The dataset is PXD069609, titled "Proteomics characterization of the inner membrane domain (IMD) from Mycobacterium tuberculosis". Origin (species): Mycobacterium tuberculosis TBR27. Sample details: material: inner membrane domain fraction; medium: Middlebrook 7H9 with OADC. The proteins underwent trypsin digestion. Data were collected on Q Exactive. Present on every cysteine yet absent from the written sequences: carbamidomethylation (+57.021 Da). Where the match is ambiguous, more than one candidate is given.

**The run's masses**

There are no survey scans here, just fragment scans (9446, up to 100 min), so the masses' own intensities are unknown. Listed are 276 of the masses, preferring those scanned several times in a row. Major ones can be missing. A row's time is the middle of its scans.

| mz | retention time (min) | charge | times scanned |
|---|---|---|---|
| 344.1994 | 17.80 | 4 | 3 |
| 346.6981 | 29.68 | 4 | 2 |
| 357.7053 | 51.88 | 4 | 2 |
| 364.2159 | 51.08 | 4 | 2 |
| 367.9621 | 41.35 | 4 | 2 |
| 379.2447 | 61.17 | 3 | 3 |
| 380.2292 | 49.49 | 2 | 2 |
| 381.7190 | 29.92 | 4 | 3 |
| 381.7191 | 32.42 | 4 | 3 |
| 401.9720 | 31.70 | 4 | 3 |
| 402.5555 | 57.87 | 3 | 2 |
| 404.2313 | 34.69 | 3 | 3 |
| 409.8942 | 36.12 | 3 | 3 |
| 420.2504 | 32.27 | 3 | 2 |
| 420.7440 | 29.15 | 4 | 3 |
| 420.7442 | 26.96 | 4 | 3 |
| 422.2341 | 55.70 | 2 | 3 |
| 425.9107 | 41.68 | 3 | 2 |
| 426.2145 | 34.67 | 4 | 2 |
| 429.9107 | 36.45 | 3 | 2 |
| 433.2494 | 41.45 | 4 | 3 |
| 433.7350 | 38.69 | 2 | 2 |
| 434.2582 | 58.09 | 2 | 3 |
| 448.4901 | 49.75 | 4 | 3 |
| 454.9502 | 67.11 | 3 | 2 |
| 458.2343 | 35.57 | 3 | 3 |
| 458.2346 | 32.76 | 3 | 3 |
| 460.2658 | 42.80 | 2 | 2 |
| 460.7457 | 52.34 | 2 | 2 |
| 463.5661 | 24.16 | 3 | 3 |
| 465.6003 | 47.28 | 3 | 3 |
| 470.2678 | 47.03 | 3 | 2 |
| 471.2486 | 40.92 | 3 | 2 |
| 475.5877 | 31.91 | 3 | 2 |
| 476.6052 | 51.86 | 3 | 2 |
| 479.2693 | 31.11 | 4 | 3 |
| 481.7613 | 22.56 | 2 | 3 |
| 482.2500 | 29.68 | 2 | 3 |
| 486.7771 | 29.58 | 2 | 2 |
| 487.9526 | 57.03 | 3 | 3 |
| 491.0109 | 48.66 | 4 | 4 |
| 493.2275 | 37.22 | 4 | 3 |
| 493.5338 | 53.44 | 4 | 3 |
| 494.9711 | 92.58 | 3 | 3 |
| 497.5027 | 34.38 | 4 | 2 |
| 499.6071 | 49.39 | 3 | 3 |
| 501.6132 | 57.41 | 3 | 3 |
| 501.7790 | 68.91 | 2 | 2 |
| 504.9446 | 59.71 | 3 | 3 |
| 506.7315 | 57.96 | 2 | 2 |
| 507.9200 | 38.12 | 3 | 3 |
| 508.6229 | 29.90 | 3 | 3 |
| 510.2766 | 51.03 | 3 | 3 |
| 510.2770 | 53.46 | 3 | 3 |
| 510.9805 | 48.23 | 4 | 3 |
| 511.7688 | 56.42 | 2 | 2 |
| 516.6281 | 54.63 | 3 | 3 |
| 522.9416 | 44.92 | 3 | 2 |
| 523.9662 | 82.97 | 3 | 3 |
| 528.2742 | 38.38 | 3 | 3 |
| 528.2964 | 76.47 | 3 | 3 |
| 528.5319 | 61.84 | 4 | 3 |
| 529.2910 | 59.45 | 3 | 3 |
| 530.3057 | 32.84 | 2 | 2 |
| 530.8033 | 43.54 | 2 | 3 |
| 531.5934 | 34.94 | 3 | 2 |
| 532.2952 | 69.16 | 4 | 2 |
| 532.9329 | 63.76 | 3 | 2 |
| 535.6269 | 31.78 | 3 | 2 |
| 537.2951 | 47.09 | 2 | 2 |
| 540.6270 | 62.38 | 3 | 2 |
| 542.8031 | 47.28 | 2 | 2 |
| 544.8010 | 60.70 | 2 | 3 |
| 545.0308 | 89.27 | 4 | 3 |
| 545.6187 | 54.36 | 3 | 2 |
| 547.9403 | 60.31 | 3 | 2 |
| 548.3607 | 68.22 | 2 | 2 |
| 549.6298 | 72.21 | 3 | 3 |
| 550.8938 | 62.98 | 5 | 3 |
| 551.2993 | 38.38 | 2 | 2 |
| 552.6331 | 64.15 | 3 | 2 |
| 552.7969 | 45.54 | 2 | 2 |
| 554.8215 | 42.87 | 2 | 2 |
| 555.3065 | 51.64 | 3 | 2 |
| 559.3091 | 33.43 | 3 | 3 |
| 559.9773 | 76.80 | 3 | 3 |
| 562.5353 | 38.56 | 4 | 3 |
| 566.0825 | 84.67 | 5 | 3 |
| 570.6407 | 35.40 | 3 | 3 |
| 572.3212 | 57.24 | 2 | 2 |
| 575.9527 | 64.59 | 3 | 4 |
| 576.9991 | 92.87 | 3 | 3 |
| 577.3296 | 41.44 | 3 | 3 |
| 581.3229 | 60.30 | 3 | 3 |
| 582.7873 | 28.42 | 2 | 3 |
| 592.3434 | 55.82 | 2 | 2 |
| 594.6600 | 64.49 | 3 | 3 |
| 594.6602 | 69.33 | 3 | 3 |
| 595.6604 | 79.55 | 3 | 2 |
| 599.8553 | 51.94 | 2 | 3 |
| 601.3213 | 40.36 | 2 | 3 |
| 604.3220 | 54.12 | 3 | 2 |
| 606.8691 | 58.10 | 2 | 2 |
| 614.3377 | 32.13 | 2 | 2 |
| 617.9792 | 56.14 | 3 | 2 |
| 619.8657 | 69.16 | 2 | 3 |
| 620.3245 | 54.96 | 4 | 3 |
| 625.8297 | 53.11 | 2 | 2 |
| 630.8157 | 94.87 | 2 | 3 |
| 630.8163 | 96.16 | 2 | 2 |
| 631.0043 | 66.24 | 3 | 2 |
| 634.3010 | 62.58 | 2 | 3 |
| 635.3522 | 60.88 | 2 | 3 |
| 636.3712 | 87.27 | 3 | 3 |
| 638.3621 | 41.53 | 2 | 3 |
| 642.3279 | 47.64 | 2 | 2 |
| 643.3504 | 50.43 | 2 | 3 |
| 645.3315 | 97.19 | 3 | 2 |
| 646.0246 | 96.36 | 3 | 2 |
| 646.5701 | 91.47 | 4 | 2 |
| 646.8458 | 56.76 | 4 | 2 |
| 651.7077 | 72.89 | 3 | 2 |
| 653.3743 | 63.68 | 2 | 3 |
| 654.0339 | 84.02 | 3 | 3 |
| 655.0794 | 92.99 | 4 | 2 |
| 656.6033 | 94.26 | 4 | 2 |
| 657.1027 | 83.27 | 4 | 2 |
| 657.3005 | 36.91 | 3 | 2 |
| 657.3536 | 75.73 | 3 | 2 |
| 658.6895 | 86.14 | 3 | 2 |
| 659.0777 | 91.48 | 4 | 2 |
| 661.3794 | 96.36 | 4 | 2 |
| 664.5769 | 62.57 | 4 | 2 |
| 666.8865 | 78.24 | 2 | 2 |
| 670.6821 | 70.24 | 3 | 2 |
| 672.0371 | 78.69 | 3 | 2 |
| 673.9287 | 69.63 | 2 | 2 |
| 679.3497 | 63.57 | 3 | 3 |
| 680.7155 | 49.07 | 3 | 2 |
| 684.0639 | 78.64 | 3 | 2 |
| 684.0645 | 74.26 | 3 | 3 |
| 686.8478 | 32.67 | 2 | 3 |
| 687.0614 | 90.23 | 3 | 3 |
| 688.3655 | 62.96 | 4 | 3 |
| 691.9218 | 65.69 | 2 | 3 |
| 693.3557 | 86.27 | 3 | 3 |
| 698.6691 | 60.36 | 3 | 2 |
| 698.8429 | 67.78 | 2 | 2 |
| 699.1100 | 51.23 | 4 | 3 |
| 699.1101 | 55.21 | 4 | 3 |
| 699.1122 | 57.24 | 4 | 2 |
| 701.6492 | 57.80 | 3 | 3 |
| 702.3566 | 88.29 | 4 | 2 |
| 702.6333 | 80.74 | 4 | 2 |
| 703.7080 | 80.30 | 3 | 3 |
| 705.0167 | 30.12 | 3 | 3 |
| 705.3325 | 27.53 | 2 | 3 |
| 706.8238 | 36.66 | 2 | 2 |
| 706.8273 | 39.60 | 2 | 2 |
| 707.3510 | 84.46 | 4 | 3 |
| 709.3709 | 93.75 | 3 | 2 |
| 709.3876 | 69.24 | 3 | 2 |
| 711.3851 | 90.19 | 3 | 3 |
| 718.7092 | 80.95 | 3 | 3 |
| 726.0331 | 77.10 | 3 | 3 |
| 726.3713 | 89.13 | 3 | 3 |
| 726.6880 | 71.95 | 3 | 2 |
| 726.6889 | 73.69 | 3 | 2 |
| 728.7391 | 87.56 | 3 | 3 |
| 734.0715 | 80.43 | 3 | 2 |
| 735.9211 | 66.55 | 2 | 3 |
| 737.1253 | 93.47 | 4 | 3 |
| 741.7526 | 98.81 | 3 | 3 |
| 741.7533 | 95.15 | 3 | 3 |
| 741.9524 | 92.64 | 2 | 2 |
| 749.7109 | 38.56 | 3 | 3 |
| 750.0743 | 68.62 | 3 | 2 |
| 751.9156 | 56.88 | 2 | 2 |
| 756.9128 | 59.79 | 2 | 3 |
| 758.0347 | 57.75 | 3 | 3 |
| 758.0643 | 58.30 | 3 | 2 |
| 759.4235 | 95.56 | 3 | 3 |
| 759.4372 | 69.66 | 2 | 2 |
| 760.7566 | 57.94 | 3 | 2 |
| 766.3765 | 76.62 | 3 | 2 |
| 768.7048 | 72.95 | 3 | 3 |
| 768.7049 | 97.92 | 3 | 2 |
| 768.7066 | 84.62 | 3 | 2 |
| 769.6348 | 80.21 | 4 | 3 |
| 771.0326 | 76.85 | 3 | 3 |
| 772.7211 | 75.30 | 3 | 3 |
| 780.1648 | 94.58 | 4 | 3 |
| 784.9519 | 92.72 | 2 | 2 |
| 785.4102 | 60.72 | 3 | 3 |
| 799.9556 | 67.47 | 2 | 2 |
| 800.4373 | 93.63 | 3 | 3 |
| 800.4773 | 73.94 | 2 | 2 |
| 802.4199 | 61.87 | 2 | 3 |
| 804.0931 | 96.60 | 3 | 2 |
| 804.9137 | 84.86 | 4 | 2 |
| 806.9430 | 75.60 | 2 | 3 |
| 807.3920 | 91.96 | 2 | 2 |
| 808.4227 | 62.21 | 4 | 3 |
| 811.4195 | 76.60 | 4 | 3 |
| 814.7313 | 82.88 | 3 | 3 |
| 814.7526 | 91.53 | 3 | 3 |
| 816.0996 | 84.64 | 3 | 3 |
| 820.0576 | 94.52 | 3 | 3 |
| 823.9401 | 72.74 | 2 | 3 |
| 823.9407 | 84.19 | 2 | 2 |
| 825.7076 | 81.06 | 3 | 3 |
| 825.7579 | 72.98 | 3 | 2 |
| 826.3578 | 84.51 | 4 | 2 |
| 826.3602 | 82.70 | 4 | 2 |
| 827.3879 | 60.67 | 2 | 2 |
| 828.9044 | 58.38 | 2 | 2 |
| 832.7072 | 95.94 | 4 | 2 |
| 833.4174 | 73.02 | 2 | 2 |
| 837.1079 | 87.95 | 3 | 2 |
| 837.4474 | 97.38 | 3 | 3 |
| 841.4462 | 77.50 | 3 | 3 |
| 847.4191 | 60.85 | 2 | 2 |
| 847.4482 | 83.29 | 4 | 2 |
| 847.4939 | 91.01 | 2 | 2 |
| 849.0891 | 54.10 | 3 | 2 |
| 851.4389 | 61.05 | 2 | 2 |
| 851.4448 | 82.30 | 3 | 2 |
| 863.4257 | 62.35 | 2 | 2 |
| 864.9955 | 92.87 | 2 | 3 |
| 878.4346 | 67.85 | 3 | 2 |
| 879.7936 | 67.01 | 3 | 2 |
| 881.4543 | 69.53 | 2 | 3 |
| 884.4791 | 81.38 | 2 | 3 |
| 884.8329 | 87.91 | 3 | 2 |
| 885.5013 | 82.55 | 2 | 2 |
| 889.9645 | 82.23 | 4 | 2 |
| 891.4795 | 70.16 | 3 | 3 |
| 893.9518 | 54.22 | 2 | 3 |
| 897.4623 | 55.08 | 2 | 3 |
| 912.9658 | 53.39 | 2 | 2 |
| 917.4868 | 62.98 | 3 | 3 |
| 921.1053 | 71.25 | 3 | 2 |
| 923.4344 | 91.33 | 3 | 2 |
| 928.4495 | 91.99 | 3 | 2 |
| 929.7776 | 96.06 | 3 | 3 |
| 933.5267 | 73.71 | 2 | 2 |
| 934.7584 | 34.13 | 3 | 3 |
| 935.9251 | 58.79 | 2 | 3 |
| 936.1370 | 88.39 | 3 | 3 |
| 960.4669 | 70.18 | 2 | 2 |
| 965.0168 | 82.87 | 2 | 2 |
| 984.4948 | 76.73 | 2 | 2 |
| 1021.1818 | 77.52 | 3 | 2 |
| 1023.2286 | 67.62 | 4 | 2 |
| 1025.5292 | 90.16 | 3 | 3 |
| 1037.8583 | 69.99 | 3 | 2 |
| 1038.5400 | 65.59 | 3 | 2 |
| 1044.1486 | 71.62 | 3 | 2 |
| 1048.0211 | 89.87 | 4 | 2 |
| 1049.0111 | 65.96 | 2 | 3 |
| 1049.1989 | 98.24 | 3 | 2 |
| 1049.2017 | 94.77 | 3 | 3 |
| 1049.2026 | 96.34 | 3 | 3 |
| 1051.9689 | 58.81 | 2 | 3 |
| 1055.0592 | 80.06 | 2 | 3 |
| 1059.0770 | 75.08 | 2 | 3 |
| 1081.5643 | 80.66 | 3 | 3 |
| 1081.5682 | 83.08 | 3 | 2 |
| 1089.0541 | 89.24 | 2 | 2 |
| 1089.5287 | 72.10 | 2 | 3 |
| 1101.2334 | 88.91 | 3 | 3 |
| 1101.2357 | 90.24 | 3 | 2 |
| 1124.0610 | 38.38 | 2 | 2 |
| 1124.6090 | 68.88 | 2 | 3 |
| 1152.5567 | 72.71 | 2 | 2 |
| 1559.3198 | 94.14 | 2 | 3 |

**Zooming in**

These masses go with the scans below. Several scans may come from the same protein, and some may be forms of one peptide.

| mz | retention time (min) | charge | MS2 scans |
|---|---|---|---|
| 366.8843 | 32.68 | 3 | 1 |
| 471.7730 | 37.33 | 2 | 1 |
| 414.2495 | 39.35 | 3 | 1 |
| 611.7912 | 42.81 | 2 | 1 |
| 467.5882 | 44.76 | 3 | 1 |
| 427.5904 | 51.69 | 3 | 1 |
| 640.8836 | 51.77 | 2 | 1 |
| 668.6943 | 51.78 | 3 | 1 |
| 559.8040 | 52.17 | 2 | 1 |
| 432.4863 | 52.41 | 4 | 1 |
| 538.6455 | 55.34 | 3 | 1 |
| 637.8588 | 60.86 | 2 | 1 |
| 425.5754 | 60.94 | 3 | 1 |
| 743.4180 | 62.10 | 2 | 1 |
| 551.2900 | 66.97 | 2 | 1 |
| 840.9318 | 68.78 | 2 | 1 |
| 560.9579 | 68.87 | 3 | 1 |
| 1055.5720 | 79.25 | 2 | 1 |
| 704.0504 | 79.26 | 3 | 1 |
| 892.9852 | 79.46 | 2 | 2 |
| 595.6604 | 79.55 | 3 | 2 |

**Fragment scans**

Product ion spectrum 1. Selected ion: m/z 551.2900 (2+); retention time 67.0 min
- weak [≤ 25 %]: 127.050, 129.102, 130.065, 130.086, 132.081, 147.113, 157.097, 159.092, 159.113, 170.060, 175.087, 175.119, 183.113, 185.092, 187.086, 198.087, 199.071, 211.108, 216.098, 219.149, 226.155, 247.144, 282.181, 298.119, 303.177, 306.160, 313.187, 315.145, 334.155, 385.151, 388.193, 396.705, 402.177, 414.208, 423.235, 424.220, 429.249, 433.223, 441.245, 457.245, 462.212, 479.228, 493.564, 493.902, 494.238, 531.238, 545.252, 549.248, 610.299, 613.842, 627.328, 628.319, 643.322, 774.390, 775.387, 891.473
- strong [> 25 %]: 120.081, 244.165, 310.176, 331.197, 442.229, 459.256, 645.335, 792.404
Identified fragments:
147.113,y1 +K
244.165,y2 +P
331.197,y3 +S
459.256,y4 +Q
645.335,y5 +W
792.404,y6 +F
396.705,y6++
891.473,y7 +V
211.108,b2 +[-17.0265]-QV
310.176,b3 +V
457.245,b4 +F
643.322,b5 +W
129.102,y1-H2O
130.086,y1-NH3
226.155,y2-H2O
313.187,y3-H2O
441.245,y4-H2O
442.229,y4-NH3
627.328,y5-H2O
774.390,y6-H2O
388.193,y6-NH3++
183.113,a2
282.181,a3
429.249,a4
157.097,int. SP-CO
185.092,int. SP
198.087,int. QS-H2O
216.098,int. QS
219.149,int. VF-CO
247.144,int. VF
306.160,int. FW-CO
315.145,int. WQ
334.155,int. FW
402.177,int. WQS
433.223,int. VFW
462.212,int. FWQ
549.248,int. FWQS
120.081,imm. F
159.092,imm. W
Proposed sequence: [-17.0265]-QVVFWQSPK [firm, 99%]
From: ERCC4 domain-containing protein (DSJ38_17085, A0AB73YB54)

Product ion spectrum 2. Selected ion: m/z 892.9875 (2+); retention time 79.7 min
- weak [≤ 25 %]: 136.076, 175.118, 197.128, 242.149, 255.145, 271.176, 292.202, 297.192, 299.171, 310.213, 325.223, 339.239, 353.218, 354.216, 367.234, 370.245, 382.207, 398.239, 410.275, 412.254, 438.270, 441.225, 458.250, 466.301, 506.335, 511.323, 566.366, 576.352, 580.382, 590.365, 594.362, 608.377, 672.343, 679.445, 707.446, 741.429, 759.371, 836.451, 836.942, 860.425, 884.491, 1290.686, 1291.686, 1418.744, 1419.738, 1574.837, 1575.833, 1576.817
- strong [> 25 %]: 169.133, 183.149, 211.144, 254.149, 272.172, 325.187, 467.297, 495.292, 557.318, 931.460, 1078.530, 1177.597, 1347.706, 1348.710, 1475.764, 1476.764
Identified fragments:
175.118,y1 +R
272.172,y2 +P
458.250,y3 +W
557.318,y4 +V
672.343,y5 +D
759.371,y6 +S
860.425,y7 +T
931.460,y8 +A
1078.530,y9 +F
1177.597,y10 +V
1290.686,y11 +L
1347.706,y12 +G
1418.744,y13 +A
1475.764,y14 +G
1574.837,y15 +V
836.451,y16++ +P
211.144,b2 +LP
310.213,b3 +V
367.234,b4 +G
438.270,b5 +A
495.292,b6 +G
608.377,b7 +L
707.446,b8 +V
255.145,y2-NH3
441.225,y3-NH3
292.202,b3-H2O
590.365,b7-H2O
183.149,a2
339.239,a4
410.275,a5
467.297,a6
580.382,a7
679.445,a8
169.133,int. PV-CO
197.128,int. PV
242.149,int. AGL
254.149,int. PVG
299.171,int. GAGL
325.187,int. PVGA
382.207,int. PVGAG
836.942,y16++ isotope
1291.686,y11 isotope
1348.710,y12 isotope
1419.738,y13 isotope
1476.764,y14 isotope
1575.833,y15 isotope
1576.817,y15 2nd isotope
Proposed sequence: LPVGAGLVFATSDVWPR [firm, 99%]
From: ERCC4 domain-containing protein (DSJ38_17085, A0AB73YB54)

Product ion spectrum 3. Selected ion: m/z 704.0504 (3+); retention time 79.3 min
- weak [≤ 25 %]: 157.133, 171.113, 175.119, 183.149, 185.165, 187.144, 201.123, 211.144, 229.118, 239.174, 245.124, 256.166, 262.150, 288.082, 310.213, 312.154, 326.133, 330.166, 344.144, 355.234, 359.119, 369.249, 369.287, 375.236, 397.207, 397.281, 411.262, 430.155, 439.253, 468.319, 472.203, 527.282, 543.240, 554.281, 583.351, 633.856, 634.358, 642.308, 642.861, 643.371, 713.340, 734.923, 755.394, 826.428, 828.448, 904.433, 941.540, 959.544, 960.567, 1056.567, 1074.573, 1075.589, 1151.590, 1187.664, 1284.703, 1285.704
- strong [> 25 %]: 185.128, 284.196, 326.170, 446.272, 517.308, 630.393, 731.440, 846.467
Identified fragments:
175.119,y1 +R
262.150,y2 +S
375.236,y3 +L
446.272,y4 +A
517.308,y5 +A
630.393,y6 +I
731.440,y7 +T
846.467,y8 +D
959.544,y9 +L
1074.573,y10 +D
1187.664,y11 +L
1284.703,y12 +P
642.861,y12++
185.128,b2 +IA
284.196,b3 +V
397.281,b4 +I
468.319,b5 +A
755.394,b8 +DGD
826.428,b9 +A
1151.590,b12 +PLD
245.124,y2-NH3
941.540,y9-H2O
1056.567,y10-H2O
633.856,y12-H2O++
157.133,a2
369.287,a4
171.113,int. AV
183.149,int. PL-CO
201.123,int. LS
211.144,int. PL
229.118,int. LD
256.166,int. IAA
288.082,int. DGD
312.154,int. LDT-H2O
326.170,int. PLD
330.166,int. LDT
344.144,int. DLD
355.234,int. AVIA
359.119,int. ADGD
369.249,int. IAAL
397.207,int. DAPL
439.253,int. PLDL
554.281,int. PLDLD
634.358,y12-H2O++ isotope
643.371,y12++ isotope
1075.589,y10 isotope
1285.704,y12 isotope
Proposed sequence: IAVIADGDAPLDLDTIAALSR [firm, 99%]
From: Ribosome maturation factor RimP (rimP, P9WH17)

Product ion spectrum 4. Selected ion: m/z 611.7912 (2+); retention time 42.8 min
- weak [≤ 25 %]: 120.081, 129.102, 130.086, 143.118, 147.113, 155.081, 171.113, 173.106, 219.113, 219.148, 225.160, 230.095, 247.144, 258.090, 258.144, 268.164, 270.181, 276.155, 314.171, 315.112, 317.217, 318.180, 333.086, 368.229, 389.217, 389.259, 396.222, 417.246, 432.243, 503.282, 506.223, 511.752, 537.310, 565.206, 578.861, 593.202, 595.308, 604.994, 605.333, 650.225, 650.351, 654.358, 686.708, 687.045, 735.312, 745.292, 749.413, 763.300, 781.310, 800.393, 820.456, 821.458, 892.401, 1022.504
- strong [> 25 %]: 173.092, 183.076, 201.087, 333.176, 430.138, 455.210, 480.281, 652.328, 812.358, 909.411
Identified fragments:
147.113,y1 +K
317.217,y3 +GL
480.281,y4 +Y
595.308,y5 +D
652.328,y6 +G
812.358,y7 +C
909.411,y8 +P
455.210,y8++
1022.504,y9 +L
511.752,y9++
201.087,b2 +EA
314.171,b3 +L
129.102,y1-H2O
130.086,y1-NH3
183.076,b2-H2O
173.092,a2
143.118,int. GL-CO
171.113,int. GL
230.095,int. PC-CO
258.090,int. PC
315.112,int. PCG
333.086,int. CGD
430.138,int. PCGD
593.202,int. PCGDY
650.225,int. PCGDYG
Proposed sequence: EALPCGDYGLK [firm, 99%]
From: ERCC4 domain-containing protein (DSJ38_17085, A0AB73YB54)

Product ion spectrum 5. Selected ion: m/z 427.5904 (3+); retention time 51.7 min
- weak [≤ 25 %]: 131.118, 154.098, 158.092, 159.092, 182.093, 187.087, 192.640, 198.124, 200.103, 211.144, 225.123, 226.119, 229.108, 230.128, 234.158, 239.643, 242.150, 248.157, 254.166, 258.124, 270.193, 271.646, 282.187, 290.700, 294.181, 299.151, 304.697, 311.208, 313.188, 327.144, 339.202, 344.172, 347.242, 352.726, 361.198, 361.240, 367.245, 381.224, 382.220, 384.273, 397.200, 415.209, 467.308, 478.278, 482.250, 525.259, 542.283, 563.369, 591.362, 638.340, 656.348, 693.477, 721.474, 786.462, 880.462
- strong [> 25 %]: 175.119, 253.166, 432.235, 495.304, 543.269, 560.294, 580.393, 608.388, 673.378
Identified fragments:
175.119,y1 +R
361.198,y2 +W
432.235,y3 +A
560.294,y4 +Q
673.378,y5 +L
786.462,y6 +I
270.193,b2 +LR
367.245,b3 +P
495.304,b4 +Q
248.157,b4++
608.388,b5 +I
304.697,b5++
721.474,b6 +L
361.240,b6++
158.092,y1-NH3
344.172,y2-NH3
415.209,y3-NH3
542.283,y4-H2O
543.269,y4-NH3
656.348,y5-NH3
253.166,b2-NH3
478.278,b4-NH3
239.643,b4-NH3++
591.362,b5-NH3
352.726,b6-NH3++
467.308,a4
580.393,a5
693.477,a6
198.124,int. PQ-CO
200.103,int. QA
226.119,int. PQ
230.128,int. AW-CO
242.150,int. QI
254.166,int. RP
258.124,int. AW
313.188,int. LQA
339.202,int. PQI
382.220,int. RPQ
159.092,imm. W
Proposed sequence: LRPQILQAWR [firm, 99%]
From: ERCC4 domain-containing protein (DSJ38_17085, A0AB73YB54)

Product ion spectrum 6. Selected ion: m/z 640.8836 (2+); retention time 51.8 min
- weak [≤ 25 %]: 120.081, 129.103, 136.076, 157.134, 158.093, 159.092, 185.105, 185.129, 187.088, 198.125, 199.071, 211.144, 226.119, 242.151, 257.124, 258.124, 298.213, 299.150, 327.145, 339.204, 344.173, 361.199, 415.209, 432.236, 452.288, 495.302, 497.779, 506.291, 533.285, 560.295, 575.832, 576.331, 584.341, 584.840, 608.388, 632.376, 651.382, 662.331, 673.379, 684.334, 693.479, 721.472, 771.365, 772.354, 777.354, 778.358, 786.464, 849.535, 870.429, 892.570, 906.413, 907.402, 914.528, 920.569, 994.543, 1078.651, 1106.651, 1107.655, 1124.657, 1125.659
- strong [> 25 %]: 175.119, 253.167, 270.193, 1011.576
The same neutral mass as scan 5, at another charge and at about the same time. Shared peaks include scan 5's b5, b6, y1, y2, y3, y4, y5 and y6.
Identified fragments:
175.119,y1 +R
361.199,y2 +W
432.236,y3 +A
560.295,y4 +Q
673.379,y5 +L
786.464,y6 +I
914.528,y7 +Q
1011.576,y8 +P
506.291,y8++
584.341,y9++ +R
270.193,b2 +LR
495.302,b4 +PQ
608.388,b5 +I
721.472,b6 +L
849.535,b7 +Q
920.569,b8 +A
1106.651,b9 +W
158.093,y1-NH3
344.173,y2-NH3
415.209,y3-NH3
994.543,y8-NH3
497.779,y8-NH3++
575.832,y9-NH3++
253.167,b2-NH3
693.479,a6
892.570,a8
1078.651,a9
632.376,precursor-NH3++
198.125,int. PQ-CO
226.119,int. PQ
242.151,int. QI
258.124,int. AW
339.204,int. PQI
452.288,int. PQIL
651.382,int. PQILQA
159.092,imm. W
576.331,y9-NH3++ isotope
1107.655,b9 isotope
Proposed sequence: LRPQILQAWR [firm, 99%]
From: ERCC4 domain-containing protein (DSJ38_17085, A0AB73YB54)

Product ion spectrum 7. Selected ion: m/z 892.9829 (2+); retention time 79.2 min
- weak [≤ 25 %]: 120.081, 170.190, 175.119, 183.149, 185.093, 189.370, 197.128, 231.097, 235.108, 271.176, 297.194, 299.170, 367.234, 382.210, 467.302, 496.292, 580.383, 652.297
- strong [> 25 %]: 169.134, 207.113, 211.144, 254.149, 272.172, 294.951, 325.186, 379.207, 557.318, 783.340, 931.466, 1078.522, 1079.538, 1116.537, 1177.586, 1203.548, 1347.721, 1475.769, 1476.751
Same precursor as scan 2. Shared peaks include that scan's y1, y2, y4, y8, y9, y10, y12 and y14.
Identified fragments:
175.119,y1 +R
272.172,y2 +P
557.318,y4 +VW
931.466,y8
1078.522,y9 +F
1177.586,y10 +V
1347.721,y12 +GL
1475.769,y14 +GA
211.144,b2 +LP
367.234,b4 +VG
183.149,a2
169.134,int. PV-CO
197.128,int. PV
254.149,int. PVG
299.170,int. GAGL
325.186,int. PVGA
382.210,int. PVGAG
120.081,imm. F
1079.538,y9 isotope
1476.751,y14 isotope
Proposed sequence: LPVGAGLVFATSDVWPR [good, 90%]
From: ERCC4 domain-containing protein (DSJ38_17085, A0AB73YB54)
Likely also present: SFADAGLDSVLSAELSPHVMGTDFGR, 3+, precursor 893.76. Ions: b2 235.108, y3 379.207, y6 652.297, y7 783.340, y10 1116.537, y11 1203.548

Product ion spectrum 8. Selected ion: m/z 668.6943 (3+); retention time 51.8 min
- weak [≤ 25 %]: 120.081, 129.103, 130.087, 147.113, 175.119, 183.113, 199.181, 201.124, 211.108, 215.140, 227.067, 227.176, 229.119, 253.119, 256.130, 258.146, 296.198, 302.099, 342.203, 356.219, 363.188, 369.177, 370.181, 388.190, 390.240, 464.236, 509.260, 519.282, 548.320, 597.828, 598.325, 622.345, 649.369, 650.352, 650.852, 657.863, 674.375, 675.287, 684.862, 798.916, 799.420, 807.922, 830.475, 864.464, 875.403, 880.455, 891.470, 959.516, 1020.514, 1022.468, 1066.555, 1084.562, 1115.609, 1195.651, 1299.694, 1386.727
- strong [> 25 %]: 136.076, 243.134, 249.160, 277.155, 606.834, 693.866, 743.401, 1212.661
Identified fragments:
147.113,y1 +K
363.188,y3 +SE
464.236,y4 +T
674.375,y6 +PL
830.475,y7 +R
959.516,y8 +E
1115.609,y10 +GV
1212.661,y11 +P
606.834,y11++
1299.694,y12 +S
650.352,y12++
1386.727,y13 +S
693.866,y13++
743.401,y14++ +V
807.922,y15++ +E
864.464,y16++ +L
277.155,b2 +YL
390.240,b3 +L
519.282,b4 +E
129.103,y1-H2O
130.087,y1-NH3
258.146,y2-H2O
597.828,y11-H2O++
598.325,y11-NH3++
684.862,y13-H2O++
798.916,y15-H2O++
249.160,a2
199.181,int. LL-CO
201.124,int. EV-CO
211.108,int. EV-H2O
215.140,int. LT
227.176,int. LL
229.119,int. EV
243.134,int. LE
342.203,int. LEV
356.219,int. LLE
136.076,imm. Y
650.852,y12++ isotope
799.420,y15-H2O++ isotope
Proposed sequence: YLLEVSSPGVERPLTSEK [firm, 99%]
From: Ribosome maturation factor RimP (rimP, P9WH17)

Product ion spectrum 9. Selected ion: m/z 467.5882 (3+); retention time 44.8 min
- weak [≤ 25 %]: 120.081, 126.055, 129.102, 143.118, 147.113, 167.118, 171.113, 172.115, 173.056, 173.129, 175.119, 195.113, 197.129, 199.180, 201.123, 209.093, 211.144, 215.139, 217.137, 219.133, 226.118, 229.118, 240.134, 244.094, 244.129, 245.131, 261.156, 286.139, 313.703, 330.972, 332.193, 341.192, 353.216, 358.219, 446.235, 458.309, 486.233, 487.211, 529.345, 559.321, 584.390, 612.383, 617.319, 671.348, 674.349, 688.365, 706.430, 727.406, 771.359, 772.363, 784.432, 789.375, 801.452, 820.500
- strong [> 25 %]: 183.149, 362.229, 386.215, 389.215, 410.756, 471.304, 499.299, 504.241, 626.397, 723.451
Identified fragments:
147.113,y1 +K
261.156,y2 +N
332.193,y3 +A
389.215,y4 +G
195.113,y4++
504.241,y5 +D
674.349,y7 +GL
789.375,y8 +D
386.215,b4
499.299,b5 +L
612.383,b6 +L
727.406,b7 +D
784.432,b8 +G
129.102,y1-H2O
244.129,y2-NH3
486.233,y5-H2O
487.211,y5-NH3
771.359,y8-H2O
358.219,a4
471.304,a5
584.390,a6
244.094,int. DGA
286.139,int. LDG
Proposed sequence: RASALLDGLDGANK [firm, 99%]
From: Ribosome maturation factor RimP (rimP, P9WH17)
Likely also present: LPPPAAVLR, 2+, precursor 467.30. Ions: y1 175.119, b2 211.144, y4 458.309, y5 529.345, y6 626.397, y7 723.451, y8 820.500

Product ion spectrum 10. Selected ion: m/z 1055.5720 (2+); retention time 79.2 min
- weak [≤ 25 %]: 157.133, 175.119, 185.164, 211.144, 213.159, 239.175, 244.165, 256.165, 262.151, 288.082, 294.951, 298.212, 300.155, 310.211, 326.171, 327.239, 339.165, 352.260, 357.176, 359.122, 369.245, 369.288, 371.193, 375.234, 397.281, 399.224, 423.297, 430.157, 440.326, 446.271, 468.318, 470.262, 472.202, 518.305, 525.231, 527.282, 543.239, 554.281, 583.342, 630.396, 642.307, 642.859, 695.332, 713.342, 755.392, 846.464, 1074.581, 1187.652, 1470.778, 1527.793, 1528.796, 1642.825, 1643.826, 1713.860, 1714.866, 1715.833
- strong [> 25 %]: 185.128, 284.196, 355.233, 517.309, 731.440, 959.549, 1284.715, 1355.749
Same neutral mass as scan 3, at another charge and at about the same time. Recurring here: that scan's y6, y7, y8, y9, y10, y11, y12 and y12++.
Identified fragments:
175.119,y1 +R
262.151,y2 +S
375.234,y3 +L
446.271,y4 +A
517.309,y5 +A
630.396,y6 +I
731.440,y7 +T
846.464,y8 +D
959.549,y9 +L
1074.581,y10 +D
1187.652,y11 +L
1284.715,y12 +P
642.859,y12++
1355.749,y13 +A
1470.778,y14 +D
1527.793,y15 +G
1642.825,y16 +D
1713.860,y17 +A
185.128,b2 +IA
284.196,b3 +V
397.281,b4 +I
468.318,b5 +A
583.342,b6 +D
755.392,b8 +GD
157.133,a2
369.288,a4
440.326,a5
185.164,int. VI-CO
211.144,int. PL
213.159,int. VI
256.165,int. IAA
288.082,int. DGD
300.155,int. IAD
326.171,int. PLD
355.233,int. AVIA
357.176,int. IADG
359.122,int. ADGD
369.245,int. IAAL
399.224,int. VIAD
554.281,int. PLDLD
518.305,y5 isotope
1528.796,y15 isotope
1643.826,y16 isotope
1714.866,y17 isotope
Proposed sequence: IAVIADGDAPLDLDTIAALSR [firm, 99%]
From: Ribosome maturation factor RimP (rimP, P9WH17)

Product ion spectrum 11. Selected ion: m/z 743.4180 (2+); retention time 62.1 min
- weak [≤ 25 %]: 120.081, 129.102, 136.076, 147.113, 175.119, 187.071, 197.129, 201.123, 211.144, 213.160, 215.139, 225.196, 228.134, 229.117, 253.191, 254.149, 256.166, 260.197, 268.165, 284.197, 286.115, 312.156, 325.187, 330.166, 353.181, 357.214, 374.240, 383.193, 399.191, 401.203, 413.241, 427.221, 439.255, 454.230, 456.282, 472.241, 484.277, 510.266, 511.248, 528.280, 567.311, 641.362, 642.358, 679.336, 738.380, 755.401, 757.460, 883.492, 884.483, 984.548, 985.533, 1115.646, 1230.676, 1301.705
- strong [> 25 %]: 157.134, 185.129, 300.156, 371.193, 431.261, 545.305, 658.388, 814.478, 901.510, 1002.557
Identified fragments:
147.113,y1 +K
260.197,y2 +L
374.240,y3 +N
431.261,y4 +G
545.305,y5 +N
658.388,y6 +L
757.460,y7 +V
814.478,y8 +G
901.510,y9 +S
1002.557,y10 +T
1115.646,y11 +L
1230.676,y12 +D
1301.705,y13 +A
185.129,b2 +AL
256.166,b3 +A
371.193,b4 +D
484.277,b5 +L
129.102,y1-H2O
357.214,y3-NH3
528.280,y5-NH3
641.362,y6-NH3
883.492,y9-H2O
884.483,y9-NH3
984.548,y10-H2O
985.533,y10-NH3
642.358,y13-H2O++
353.181,b4-H2O
567.311,b6-H2O
157.134,a2
456.282,a5
187.071,int. AD
197.129,int. LT-H2O
201.123,int. DL-CO
213.160,int. VL
215.139,int. LT
228.134,int. LN
229.117,int. DL
286.115,int. NGN
300.156,int. LAD
312.156,int. DLT-H2O
330.166,int. DLT
401.203,int. ADLT
413.241,int. LADL
Proposed sequence: ALADLTSGVLNGNLK [firm, 99%]
From: ERCC4 domain-containing protein (DSJ38_17085, A0AB73YB54)

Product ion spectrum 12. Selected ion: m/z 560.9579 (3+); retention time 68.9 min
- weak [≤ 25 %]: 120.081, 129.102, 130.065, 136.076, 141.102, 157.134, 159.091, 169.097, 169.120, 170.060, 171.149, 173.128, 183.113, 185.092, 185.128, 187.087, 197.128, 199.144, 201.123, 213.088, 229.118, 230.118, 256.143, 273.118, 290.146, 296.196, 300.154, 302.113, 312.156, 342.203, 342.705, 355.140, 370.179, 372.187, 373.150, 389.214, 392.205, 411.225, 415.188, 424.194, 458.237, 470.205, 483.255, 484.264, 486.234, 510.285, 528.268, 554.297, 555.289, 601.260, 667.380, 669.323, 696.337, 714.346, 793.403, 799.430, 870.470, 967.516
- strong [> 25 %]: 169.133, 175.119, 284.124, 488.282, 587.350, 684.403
Identified fragments:
175.119,y1 +R
290.146,y2 +D
389.214,y3 +V
488.282,y4 +V
587.350,y5 +V
684.403,y6 +P
342.705,y6++
799.430,y7 +D
870.470,y8 +A
967.516,y9 +P
484.264,y9++
229.118,b2 +LD
342.203,b3 +I
528.268,b5 +AD
714.346,b6 +W
273.118,y2-NH3
372.187,y3-NH3
667.380,y6-NH3
696.337,b6-H2O
201.123,a2
141.102,int. PA-CO
157.134,int. IA-CO
169.097,int. PA
169.133,int. PV-CO
171.149,int. VV-CO
185.092,int. DP-CO
185.128,int. IA
197.128,int. PV
199.144,int. VV
213.088,int. DP
284.124,int. PAD
296.196,int. PVV
300.154,int. DIA
302.113,int. DW
312.156,int. DPV
373.150,int. ADW
411.225,int. DPVV
415.188,int. DIAD
470.205,int. ADWP
486.234,int. IADW
510.285,int. PVVVD
159.091,imm. W
230.118,b2 isotope
Proposed sequence: LDIADWPADPVVVDR [firm, 99%]
From: ERCC4 domain-containing protein (DSJ38_17085, A0AB73YB54)

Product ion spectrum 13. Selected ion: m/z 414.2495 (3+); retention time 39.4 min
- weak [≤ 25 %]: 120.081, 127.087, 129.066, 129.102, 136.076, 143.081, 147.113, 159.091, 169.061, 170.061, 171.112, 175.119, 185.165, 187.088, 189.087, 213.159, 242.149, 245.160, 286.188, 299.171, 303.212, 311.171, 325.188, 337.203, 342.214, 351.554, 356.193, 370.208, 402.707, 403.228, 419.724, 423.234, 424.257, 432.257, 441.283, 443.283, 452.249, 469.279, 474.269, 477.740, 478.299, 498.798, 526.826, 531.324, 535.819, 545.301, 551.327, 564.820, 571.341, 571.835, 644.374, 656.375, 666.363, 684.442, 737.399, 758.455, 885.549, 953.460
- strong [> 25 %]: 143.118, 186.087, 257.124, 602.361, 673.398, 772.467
Identified fragments:
147.113,y1 +K
303.212,y2 +R
432.257,y3 +E
531.324,y4 +V
602.361,y5 +A
673.398,y6 +A
337.203,y6++
772.467,y7 +V
885.549,y8 +L
443.283,y8++
535.819,y10++ +GQ
571.341,y11++ +A
171.112,b2 +VA
356.193,b4 +GQ
469.279,b5 +L
129.102,y1-H2O
286.188,y2-NH3
656.375,y6-NH3
498.798,y9-NH3++
452.249,b5-NH3
143.118,a2
441.283,a5
129.066,int. AG
143.081,int. AA
185.165,int. LV-CO
186.087,int. GQ
213.159,int. LV
242.149,int. QL
257.124,int. AGQ
299.171,int. GQL
370.208,int. AGQL
187.088,int. GQ isotope
571.835,y11++ isotope
Proposed sequence: VAGQLVAAVERK [firm, 99%]
From: ERCC4 domain-containing protein (DSJ38_17085, A0AB73YB54)
Likely also present: VWDTADKFTR, 3+, precursor 413.54. Ions: y1 175.119, y3 423.234, y4 551.327, y5 666.363, y6 737.399, y8 953.460

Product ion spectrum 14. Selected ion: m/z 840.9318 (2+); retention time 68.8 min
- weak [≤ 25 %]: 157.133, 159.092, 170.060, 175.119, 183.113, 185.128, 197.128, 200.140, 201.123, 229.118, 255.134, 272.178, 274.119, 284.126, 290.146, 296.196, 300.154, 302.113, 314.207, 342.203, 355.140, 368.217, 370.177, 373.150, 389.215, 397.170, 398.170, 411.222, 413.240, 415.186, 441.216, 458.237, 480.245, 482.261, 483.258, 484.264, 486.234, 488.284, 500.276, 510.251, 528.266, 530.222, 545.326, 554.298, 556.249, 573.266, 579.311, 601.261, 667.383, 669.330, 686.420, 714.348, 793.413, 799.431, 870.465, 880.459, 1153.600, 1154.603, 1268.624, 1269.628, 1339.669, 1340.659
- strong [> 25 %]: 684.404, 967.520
The same neutral mass as scan 12, at another charge and at about the same time. The peaks in common include scan 12's y2, y3, y4, y6, y7, y8, y9 and y9++.
Identified fragments:
175.119,y1 +R
290.146,y2 +D
389.215,y3 +V
488.284,y4 +V
684.404,y6 +PV
799.431,y7 +D
870.465,y8 +A
967.520,y9 +P
484.264,y9++
1153.600,y10 +W
1268.624,y11 +D
1339.669,y12 +A
229.118,b2 +LD
342.203,b3 +I
413.240,b4 +A
528.266,b5 +D
714.348,b6 +W
667.383,y6-NH3
510.251,b5-H2O
201.123,a2
314.207,a3
500.276,a5
157.133,int. IA-CO
185.128,int. IA
197.128,int. PV
274.119,int. DW-CO
284.126,int. PAD
296.196,int. PVV
300.154,int. DIA
302.113,int. DW
373.150,int. ADW
411.222,int. DPVV
415.186,int. DIAD
480.245,int. PADPV
486.234,int. IADW
579.311,int. PADPVV
159.092,imm. W
1154.603,y10 isotope
1269.628,y11 isotope
1340.659,y12 isotope
Proposed sequence: LDIADWPADPVVVDR [firm, 99%]
From: ERCC4 domain-containing protein (DSJ38_17085, A0AB73YB54)

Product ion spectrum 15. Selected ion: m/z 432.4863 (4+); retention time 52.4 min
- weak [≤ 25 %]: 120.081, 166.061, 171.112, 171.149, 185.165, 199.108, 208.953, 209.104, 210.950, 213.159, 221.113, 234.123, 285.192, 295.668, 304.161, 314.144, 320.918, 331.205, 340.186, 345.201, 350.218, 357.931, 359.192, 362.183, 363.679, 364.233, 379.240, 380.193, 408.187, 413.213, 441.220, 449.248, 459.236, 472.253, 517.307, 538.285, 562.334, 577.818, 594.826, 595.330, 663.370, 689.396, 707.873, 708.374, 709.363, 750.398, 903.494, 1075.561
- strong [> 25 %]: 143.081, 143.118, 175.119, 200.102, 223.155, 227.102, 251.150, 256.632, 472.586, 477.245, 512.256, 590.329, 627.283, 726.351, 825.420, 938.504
Identified fragments:
175.119,y1 +R
304.161,y2 +E
441.220,y3 +H
221.113,y3++
512.256,y4 +A
256.632,y4++
627.283,y5 +D
314.144,y5++
726.351,y6 +V
363.679,y6++
825.420,y7 +V
413.213,y7++
938.504,y8 +I
1075.561,y9 +H
538.285,y9++
359.192,y9+++
594.826,y10++ +L
707.873,y12++ +PE
472.253,y12+++
143.081,b2 +AA
200.102,b3 +G
143.118,int. GI-CO
171.112,int. GI
185.165,int. IV-CO
199.108,int. PE-CO
209.104,int. AH
213.159,int. IV
223.155,int. LH-CO
227.102,int. PE
251.150,int. LH
340.186,int. IPE
350.218,int. HIV
362.183,int. ELH-H2O
364.233,int. LHI
380.193,int. ELH
477.245,int. PELH
590.329,int. PELHI
689.396,int. PELHIV
472.586,y12+++ isotope
595.330,y10++ isotope
708.374,y12++ isotope
Proposed sequence: AAGIPELHIVVDAHER [firm, 99%]
From: ERCC4 domain-containing protein (DSJ38_17085, A0AB73YB54)

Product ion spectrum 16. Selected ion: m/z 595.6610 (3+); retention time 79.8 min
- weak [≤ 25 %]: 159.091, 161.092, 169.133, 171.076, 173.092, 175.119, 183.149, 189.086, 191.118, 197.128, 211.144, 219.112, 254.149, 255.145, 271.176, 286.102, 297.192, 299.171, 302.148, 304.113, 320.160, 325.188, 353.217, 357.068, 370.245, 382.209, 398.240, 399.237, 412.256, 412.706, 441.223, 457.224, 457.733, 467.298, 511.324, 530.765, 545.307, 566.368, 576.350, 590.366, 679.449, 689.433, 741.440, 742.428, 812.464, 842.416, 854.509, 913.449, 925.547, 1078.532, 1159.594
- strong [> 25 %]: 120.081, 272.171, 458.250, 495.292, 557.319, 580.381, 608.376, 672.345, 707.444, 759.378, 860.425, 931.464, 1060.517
The same neutral mass as scan 2, at another charge and at about the same time. The peaks in common include scan 2's y2, y3, y4, y5, y6, y7, y8 and y9.
Identified fragments:
175.119,y1 +R
272.171,y2 +P
458.250,y3 +W
557.319,y4 +V
672.345,y5 +D
759.378,y6 +S
860.425,y7 +T
931.464,y8 +A
1078.532,y9 +F
211.144,b2 +LP
495.292,b6
608.376,b7 +L
707.444,b8 +V
854.509,b9 +F
925.547,b10 +A
255.145,y2-NH3
441.223,y3-NH3
842.416,y7-H2O
913.449,y8-H2O
1060.517,y9-H2O
530.765,y9-H2O++
1159.594,y10-H2O
590.366,b7-H2O
689.433,b8-H2O
183.149,a2
467.298,a6
580.381,a7
679.449,a8
161.092,int. TS-CO
169.133,int. PV-CO
171.076,int. TS-H2O
173.092,int. AT
189.086,int. TS
191.118,int. FA-CO
197.128,int. PV
219.112,int. FA
254.149,int. PVG
286.102,int. TSD-H2O
299.171,int. GAGL
302.148,int. FAT-H2O
304.113,int. TSD
320.160,int. FAT
325.188,int. PVGA
382.209,int. PVGAG
120.081,imm. F
159.091,imm. W
Proposed sequence: LPVGAGLVFATSDVWPR [firm, 99%]
From: ERCC4 domain-containing protein (DSJ38_17085, A0AB73YB54)

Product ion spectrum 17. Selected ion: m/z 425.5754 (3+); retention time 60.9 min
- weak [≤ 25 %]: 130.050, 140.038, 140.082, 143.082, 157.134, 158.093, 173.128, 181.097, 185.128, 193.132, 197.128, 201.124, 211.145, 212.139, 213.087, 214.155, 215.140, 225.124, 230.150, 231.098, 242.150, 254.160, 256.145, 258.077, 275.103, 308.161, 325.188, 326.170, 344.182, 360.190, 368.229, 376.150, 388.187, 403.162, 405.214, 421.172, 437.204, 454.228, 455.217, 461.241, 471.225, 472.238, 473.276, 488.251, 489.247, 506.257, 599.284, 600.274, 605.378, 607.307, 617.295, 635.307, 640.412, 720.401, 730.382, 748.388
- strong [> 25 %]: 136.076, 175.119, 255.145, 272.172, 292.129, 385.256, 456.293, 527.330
Identified fragments:
175.119,y1 +R
272.172,y2 +P
385.256,y3 +L
193.132,y3++
456.293,y4 +A
527.330,y5 +A
640.412,y6 +L
292.129,b2 +YQ
405.214,b3 +L
506.257,b4 +T
635.307,b5 +E
748.388,b6 +L
158.093,y1-NH3
254.160,y2-H2O
255.145,y2-NH3
368.229,y3-NH3
275.103,b2-NH3
388.187,b3-NH3
488.251,b4-H2O
617.295,b5-H2O
730.382,b6-H2O
607.307,a5
720.401,a6
143.082,int. AA
157.134,int. LA-CO
185.128,int. LA
197.128,int. LT-H2O
211.145,int. LP
213.087,int. TE-H2O
214.155,int. QL-CO
215.140,int. LT
231.098,int. TE
242.150,int. QL
326.170,int. LTE-H2O
344.182,int. LTE
472.238,int. QLTE
136.076,imm. Y
256.145,y2-NH3 isotope
489.247,b4-H2O isotope
Proposed sequence: YQLTELAALPR [firm, 99%]
From: ERCC4 domain-containing protein (DSJ38_17085, A0AB73YB54)

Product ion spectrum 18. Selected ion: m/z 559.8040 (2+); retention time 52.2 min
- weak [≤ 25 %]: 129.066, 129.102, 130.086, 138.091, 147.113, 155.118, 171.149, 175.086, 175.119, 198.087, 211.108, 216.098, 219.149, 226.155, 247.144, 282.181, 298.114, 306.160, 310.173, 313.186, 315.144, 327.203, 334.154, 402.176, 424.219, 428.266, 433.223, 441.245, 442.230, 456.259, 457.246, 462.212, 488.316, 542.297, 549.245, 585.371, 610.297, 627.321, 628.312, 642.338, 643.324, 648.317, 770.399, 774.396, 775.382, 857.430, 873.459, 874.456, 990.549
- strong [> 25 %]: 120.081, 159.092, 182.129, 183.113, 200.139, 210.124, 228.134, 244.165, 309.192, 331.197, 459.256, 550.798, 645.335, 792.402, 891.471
Compared with scan 1, the neutral mass is about 17.03 Da heavier. Recurring here: that scan's y1, y2, y3, y4, y5, y6 and y7. Moved by the same mass: scan 1's b2 to 228.134, b3 to 327.203.
Identified fragments:
147.113,y1 +K
244.165,y2 +P
331.197,y3 +S
459.256,y4 +Q
645.335,y5 +W
792.402,y6 +F
891.471,y7 +V
990.549,y8 +V
228.134,b2 +QV
327.203,b3 +V
129.102,y1-H2O
130.086,y1-NH3
226.155,y2-H2O
313.186,y3-H2O
441.245,y4-H2O
442.230,y4-NH3
627.321,y5-H2O
628.312,y5-NH3
774.396,y6-H2O
775.382,y6-NH3
873.459,y7-H2O
210.124,b2-H2O
211.108,b2-NH3
309.192,b3-H2O
310.173,b3-NH3
456.259,b4-H2O
457.246,b4-NH3
642.338,b5-H2O
643.324,b5-NH3
770.399,b6-H2O
857.430,b7-H2O
200.139,a2
550.798,precursor-H2O++
198.087,int. QS-H2O
216.098,int. QS
219.149,int. VF-CO
247.144,int. VF
306.160,int. FW-CO
315.144,int. WQ
334.154,int. FW
402.176,int. WQS
433.223,int. VFW
462.212,int. FWQ
549.245,int. FWQS
120.081,imm. F
159.092,imm. W
Proposed sequence: QVVFWQSPK [firm, 99%]
From: ERCC4 domain-containing protein (DSJ38_17085, A0AB73YB54)

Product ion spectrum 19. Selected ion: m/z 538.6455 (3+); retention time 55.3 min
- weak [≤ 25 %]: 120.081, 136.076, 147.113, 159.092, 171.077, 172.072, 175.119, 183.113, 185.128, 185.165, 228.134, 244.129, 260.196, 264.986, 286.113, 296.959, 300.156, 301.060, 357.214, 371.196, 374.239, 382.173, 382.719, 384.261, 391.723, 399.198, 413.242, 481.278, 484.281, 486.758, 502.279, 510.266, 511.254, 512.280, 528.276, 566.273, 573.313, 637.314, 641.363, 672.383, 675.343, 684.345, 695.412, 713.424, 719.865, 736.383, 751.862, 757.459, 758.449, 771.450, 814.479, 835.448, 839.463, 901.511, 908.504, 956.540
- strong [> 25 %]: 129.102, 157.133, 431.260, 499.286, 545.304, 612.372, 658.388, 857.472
Against scan 11, the neutral mass is about 128.09 Da heavier. Recurring here: that scan's y2, y3, y4, y5, y6, y7, y8 and y9. Shifted by that mass: that scan's b3 to 384.261 (b4 here), b4 to 499.286 (b5 here), b5 to 612.372 (b6 here).
Identified fragments:
147.113,y1 +K
260.196,y2 +L
374.239,y3 +N
431.260,y4 +G
545.304,y5 +N
658.388,y6 +L
757.459,y7 +V
814.479,y8 +G
901.511,y9 +S
384.261,b4
499.286,b5 +D
612.372,b6 +L
713.424,b7 +T
357.214,b7++
857.472,b9 +SG
956.540,b10 +V
129.102,y1-H2O
528.276,y5-NH3
641.363,y6-NH3
183.113,b2-NH3
481.278,b5-H2O
695.412,b7-H2O
391.723,b8-H2O++
839.463,b9-H2O
157.133,int. AL-CO
172.072,int. NG
185.128,int. AL
228.134,int. LN
244.129,int. SGV
286.113,int. NGN
300.156,int. LAD
371.196,int. ALAD
399.198,int. LNGN
413.242,int. LADL
Proposed sequence: KALADLTSGVLNGNLK [firm, 99%]
From: ERCC4 domain-containing protein (DSJ38_17085, A0AB73YB54)

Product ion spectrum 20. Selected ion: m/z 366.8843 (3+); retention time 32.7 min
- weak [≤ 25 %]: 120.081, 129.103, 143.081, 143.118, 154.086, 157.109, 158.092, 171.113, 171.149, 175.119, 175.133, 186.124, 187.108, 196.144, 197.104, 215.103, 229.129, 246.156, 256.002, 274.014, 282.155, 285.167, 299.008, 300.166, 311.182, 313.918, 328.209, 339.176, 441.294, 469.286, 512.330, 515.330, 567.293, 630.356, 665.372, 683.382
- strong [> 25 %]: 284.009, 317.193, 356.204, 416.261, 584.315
Identified fragments:
175.119,y1 +R
246.156,y2 +A
317.193,y3 +A
416.261,y4 +V
515.330,y5 +V
630.356,y6 +D
285.167,b3 +RGA
356.204,b4 +A
469.286,b5 +I
584.315,b6 +D
683.382,b7 +V
157.109,y1-H2O
158.092,y1-NH3
229.129,y2-NH3
300.166,y3-NH3
197.104,b2-NH3
339.176,b4-NH3
567.293,b6-NH3
665.372,b7-H2O
328.209,a4
441.294,a5
143.081,int. AA
143.118,int. VA-CO
171.113,int. VA
187.108,int. DV-CO
215.103,int. DV
Proposed sequence: RGAAIDVVAAR [firm, 99%]
From: ERCC4 domain-containing protein (DSJ38_17085, A0AB73YB54)

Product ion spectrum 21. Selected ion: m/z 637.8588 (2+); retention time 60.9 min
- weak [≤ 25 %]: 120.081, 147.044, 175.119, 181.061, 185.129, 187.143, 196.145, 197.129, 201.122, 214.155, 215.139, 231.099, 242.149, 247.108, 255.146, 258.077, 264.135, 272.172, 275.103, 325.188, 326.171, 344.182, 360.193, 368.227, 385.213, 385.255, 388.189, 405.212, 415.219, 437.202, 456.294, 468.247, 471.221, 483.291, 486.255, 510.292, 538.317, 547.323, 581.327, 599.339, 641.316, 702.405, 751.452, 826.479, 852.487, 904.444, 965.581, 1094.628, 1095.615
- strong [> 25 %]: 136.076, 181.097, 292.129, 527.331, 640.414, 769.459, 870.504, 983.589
Same neutral mass as scan 17, in a different charge state and at about the same time. Recurring here: that scan's b2, b3, y1, y2, y3, y4, y5 and y6.
Identified fragments:
175.119,y1 +R
272.172,y2 +P
385.255,y3 +L
456.294,y4 +A
527.331,y5 +A
640.414,y6 +L
769.459,y7 +E
870.504,y8 +T
983.589,y9 +L
292.129,b2 +YQ
405.212,b3 +L
255.146,y2-NH3
368.227,y3-NH3
751.452,y7-H2O
852.487,y8-H2O
965.581,y9-H2O
483.291,y9-H2O++
1094.628,y10-NH3
547.323,y10-H2O++
275.103,b2-NH3
388.189,b3-NH3
264.135,a2
185.129,int. LA
187.143,int. LT-CO
197.129,int. LT-H2O
214.155,int. QL-CO
215.139,int. LT
231.099,int. TE
242.149,int. QL
326.171,int. LTE-H2O
344.182,int. LTE
385.213,int. ELAA
415.219,int. TELA
136.076,imm. Y
1095.615,y10-NH3 isotope
Proposed sequence: YQLTELAALPR [firm, 99%]
From: ERCC4 domain-containing protein (DSJ38_17085, A0AB73YB54)

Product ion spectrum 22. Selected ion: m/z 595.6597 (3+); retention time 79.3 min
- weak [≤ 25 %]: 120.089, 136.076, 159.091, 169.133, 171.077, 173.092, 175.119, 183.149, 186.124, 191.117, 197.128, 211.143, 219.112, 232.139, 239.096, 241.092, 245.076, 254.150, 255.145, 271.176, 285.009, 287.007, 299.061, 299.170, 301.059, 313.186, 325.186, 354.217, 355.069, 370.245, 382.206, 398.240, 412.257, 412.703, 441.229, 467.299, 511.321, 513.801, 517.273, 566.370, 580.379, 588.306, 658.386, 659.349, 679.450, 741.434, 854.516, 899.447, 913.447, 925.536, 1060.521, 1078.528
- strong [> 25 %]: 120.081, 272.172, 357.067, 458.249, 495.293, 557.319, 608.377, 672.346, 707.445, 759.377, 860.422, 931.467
The same neutral mass as scan 2, at another charge and at about the same time. Shared peaks include that scan's y2, y3, y4, y5, y6, y7, y8 and y9.
Identified fragments:
175.119,y1 +R
272.172,y2 +P
458.249,y3 +W
557.319,y4 +V
672.346,y5 +D
759.377,y6 +S
860.422,y7 +T
931.467,y8 +A
1078.528,y9 +F
211.143,b2 +LP
495.293,b6
608.377,b7 +L
707.445,b8 +V
854.516,b9 +F
255.145,y2-NH3
441.229,y3-NH3
913.447,y8-H2O
1060.521,y9-H2O
183.149,a2
467.299,a6
580.379,a7
679.450,a8
169.133,int. PV-CO
173.092,int. AT
191.117,int. FA-CO
197.128,int. PV
219.112,int. FA
254.150,int. PVG
299.170,int. GAGL
325.186,int. PVGA
382.206,int. PVGAG
120.081,imm. F
159.091,imm. W
Proposed sequence: LPVGAGLVFATSDVWPR [firm, 99%]
From: ERCC4 domain-containing protein (DSJ38_17085, A0AB73YB54)

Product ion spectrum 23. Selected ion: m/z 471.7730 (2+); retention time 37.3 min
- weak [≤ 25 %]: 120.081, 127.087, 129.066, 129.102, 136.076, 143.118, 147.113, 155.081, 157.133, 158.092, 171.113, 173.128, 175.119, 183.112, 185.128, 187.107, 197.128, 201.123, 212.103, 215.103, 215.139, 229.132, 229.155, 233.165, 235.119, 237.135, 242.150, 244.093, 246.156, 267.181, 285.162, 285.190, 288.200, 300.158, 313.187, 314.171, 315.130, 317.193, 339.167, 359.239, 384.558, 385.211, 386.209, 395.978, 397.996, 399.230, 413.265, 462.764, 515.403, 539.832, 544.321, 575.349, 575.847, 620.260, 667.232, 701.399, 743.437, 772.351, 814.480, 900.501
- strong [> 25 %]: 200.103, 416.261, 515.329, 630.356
Against scan 20, this peptide measures about 156.10 Da lighter. Shared peaks include that scan's y1, y2, y3, y4, y5 and y6. Moved by the same mass: scan 20's b3 to 129.066 (b2 here), b4 to 200.103 (b3 here), b5 to 313.187 (b4 here).
Identified fragments:
175.119,y1 +R
246.156,y2 +A
317.193,y3 +A
416.261,y4 +V
515.329,y5 +V
630.356,y6 +D
743.437,y7 +I
814.480,y8 +A
129.066,b2 +GA
200.103,b3 +A
313.187,b4 +I
158.092,y1-NH3
229.132,y2-NH3
399.230,y4-NH3
285.190,a4
462.764,precursor-H2O++
143.118,int. VA-CO
157.133,int. AI-CO
171.113,int. VA
185.128,int. AI
187.107,int. DV-CO
215.103,int. DV
242.150,int. VAA
300.158,int. AID
314.171,int. DVV
385.211,int. DVVA
Proposed sequence: GAAIDVVAAR [firm, 99%]
From: ERCC4 domain-containing protein (DSJ38_17085, A0AB73YB54)

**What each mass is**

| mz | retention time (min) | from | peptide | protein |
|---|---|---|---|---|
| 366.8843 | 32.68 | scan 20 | RGAAIDVVAAR | ERCC4 domain-containing protein (A0AB73YB54) |
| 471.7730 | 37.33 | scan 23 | GAAIDVVAAR | ERCC4 domain-containing protein (A0AB73YB54) |
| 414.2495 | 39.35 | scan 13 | VAGQLVAAVERK | ERCC4 domain-containing protein (A0AB73YB54) |
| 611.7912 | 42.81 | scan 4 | EALPCGDYGLK | ERCC4 domain-containing protein (A0AB73YB54) |
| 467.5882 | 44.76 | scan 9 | RASALLDGLDGANK | rimP |
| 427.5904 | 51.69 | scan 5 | LRPQILQAWR | ERCC4 domain-containing protein (A0AB73YB54) |
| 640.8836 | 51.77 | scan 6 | LRPQILQAWR | ERCC4 domain-containing protein (A0AB73YB54) |
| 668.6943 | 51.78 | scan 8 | YLLEVSSPGVERPLTSEK | rimP |
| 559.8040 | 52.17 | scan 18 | QVVFWQSPK | ERCC4 domain-containing protein (A0AB73YB54) |
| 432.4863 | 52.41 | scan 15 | AAGIPELHIVVDAHER | ERCC4 domain-containing protein (A0AB73YB54) |
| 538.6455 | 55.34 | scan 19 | KALADLTSGVLNGNLK | ERCC4 domain-containing protein (A0AB73YB54) |
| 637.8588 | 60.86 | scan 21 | YQLTELAALPR | ERCC4 domain-containing protein (A0AB73YB54) |
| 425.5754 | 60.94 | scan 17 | YQLTELAALPR | ERCC4 domain-containing protein (A0AB73YB54) |
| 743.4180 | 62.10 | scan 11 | ALADLTSGVLNGNLK | ERCC4 domain-containing protein (A0AB73YB54) |
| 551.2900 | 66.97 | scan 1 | [-17.0265]-QVVFWQSPK | ERCC4 domain-containing protein (A0AB73YB54) |
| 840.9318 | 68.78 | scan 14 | LDIADWPADPVVVDR | ERCC4 domain-containing protein (A0AB73YB54) |
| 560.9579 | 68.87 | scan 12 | LDIADWPADPVVVDR | ERCC4 domain-containing protein (A0AB73YB54) |
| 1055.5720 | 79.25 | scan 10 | IAVIADGDAPLDLDTIAALSR | rimP |
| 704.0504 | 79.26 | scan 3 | IAVIADGDAPLDLDTIAALSR | rimP |
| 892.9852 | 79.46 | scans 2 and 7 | LPVGAGLVFATSDVWPR | ERCC4 domain-containing protein (A0AB73YB54) |
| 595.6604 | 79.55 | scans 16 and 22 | LPVGAGLVFATSDVWPR | ERCC4 domain-containing protein (A0AB73YB54) |

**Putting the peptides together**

- Scans 1, 2, 4, 5, 6, 7, 11, 12, 13, 14, 15, 16, 17, 18, 19, 20, 21, 22 and 23: 12 peptides of ERCC4 domain-containing protein (DSJ38_17085, A0AB73YB54). These scans cover residues 168-184, 193-207, 216-226, 243-251, 267-282, 297-345 and 449-458 of its 463 residues.
- Scans 3, 8, 9 and 10: 3 peptides of Ribosome maturation factor RimP (rimP, P9WH17). These scans cover residues 40-74 and 79-96 of its 183 residues.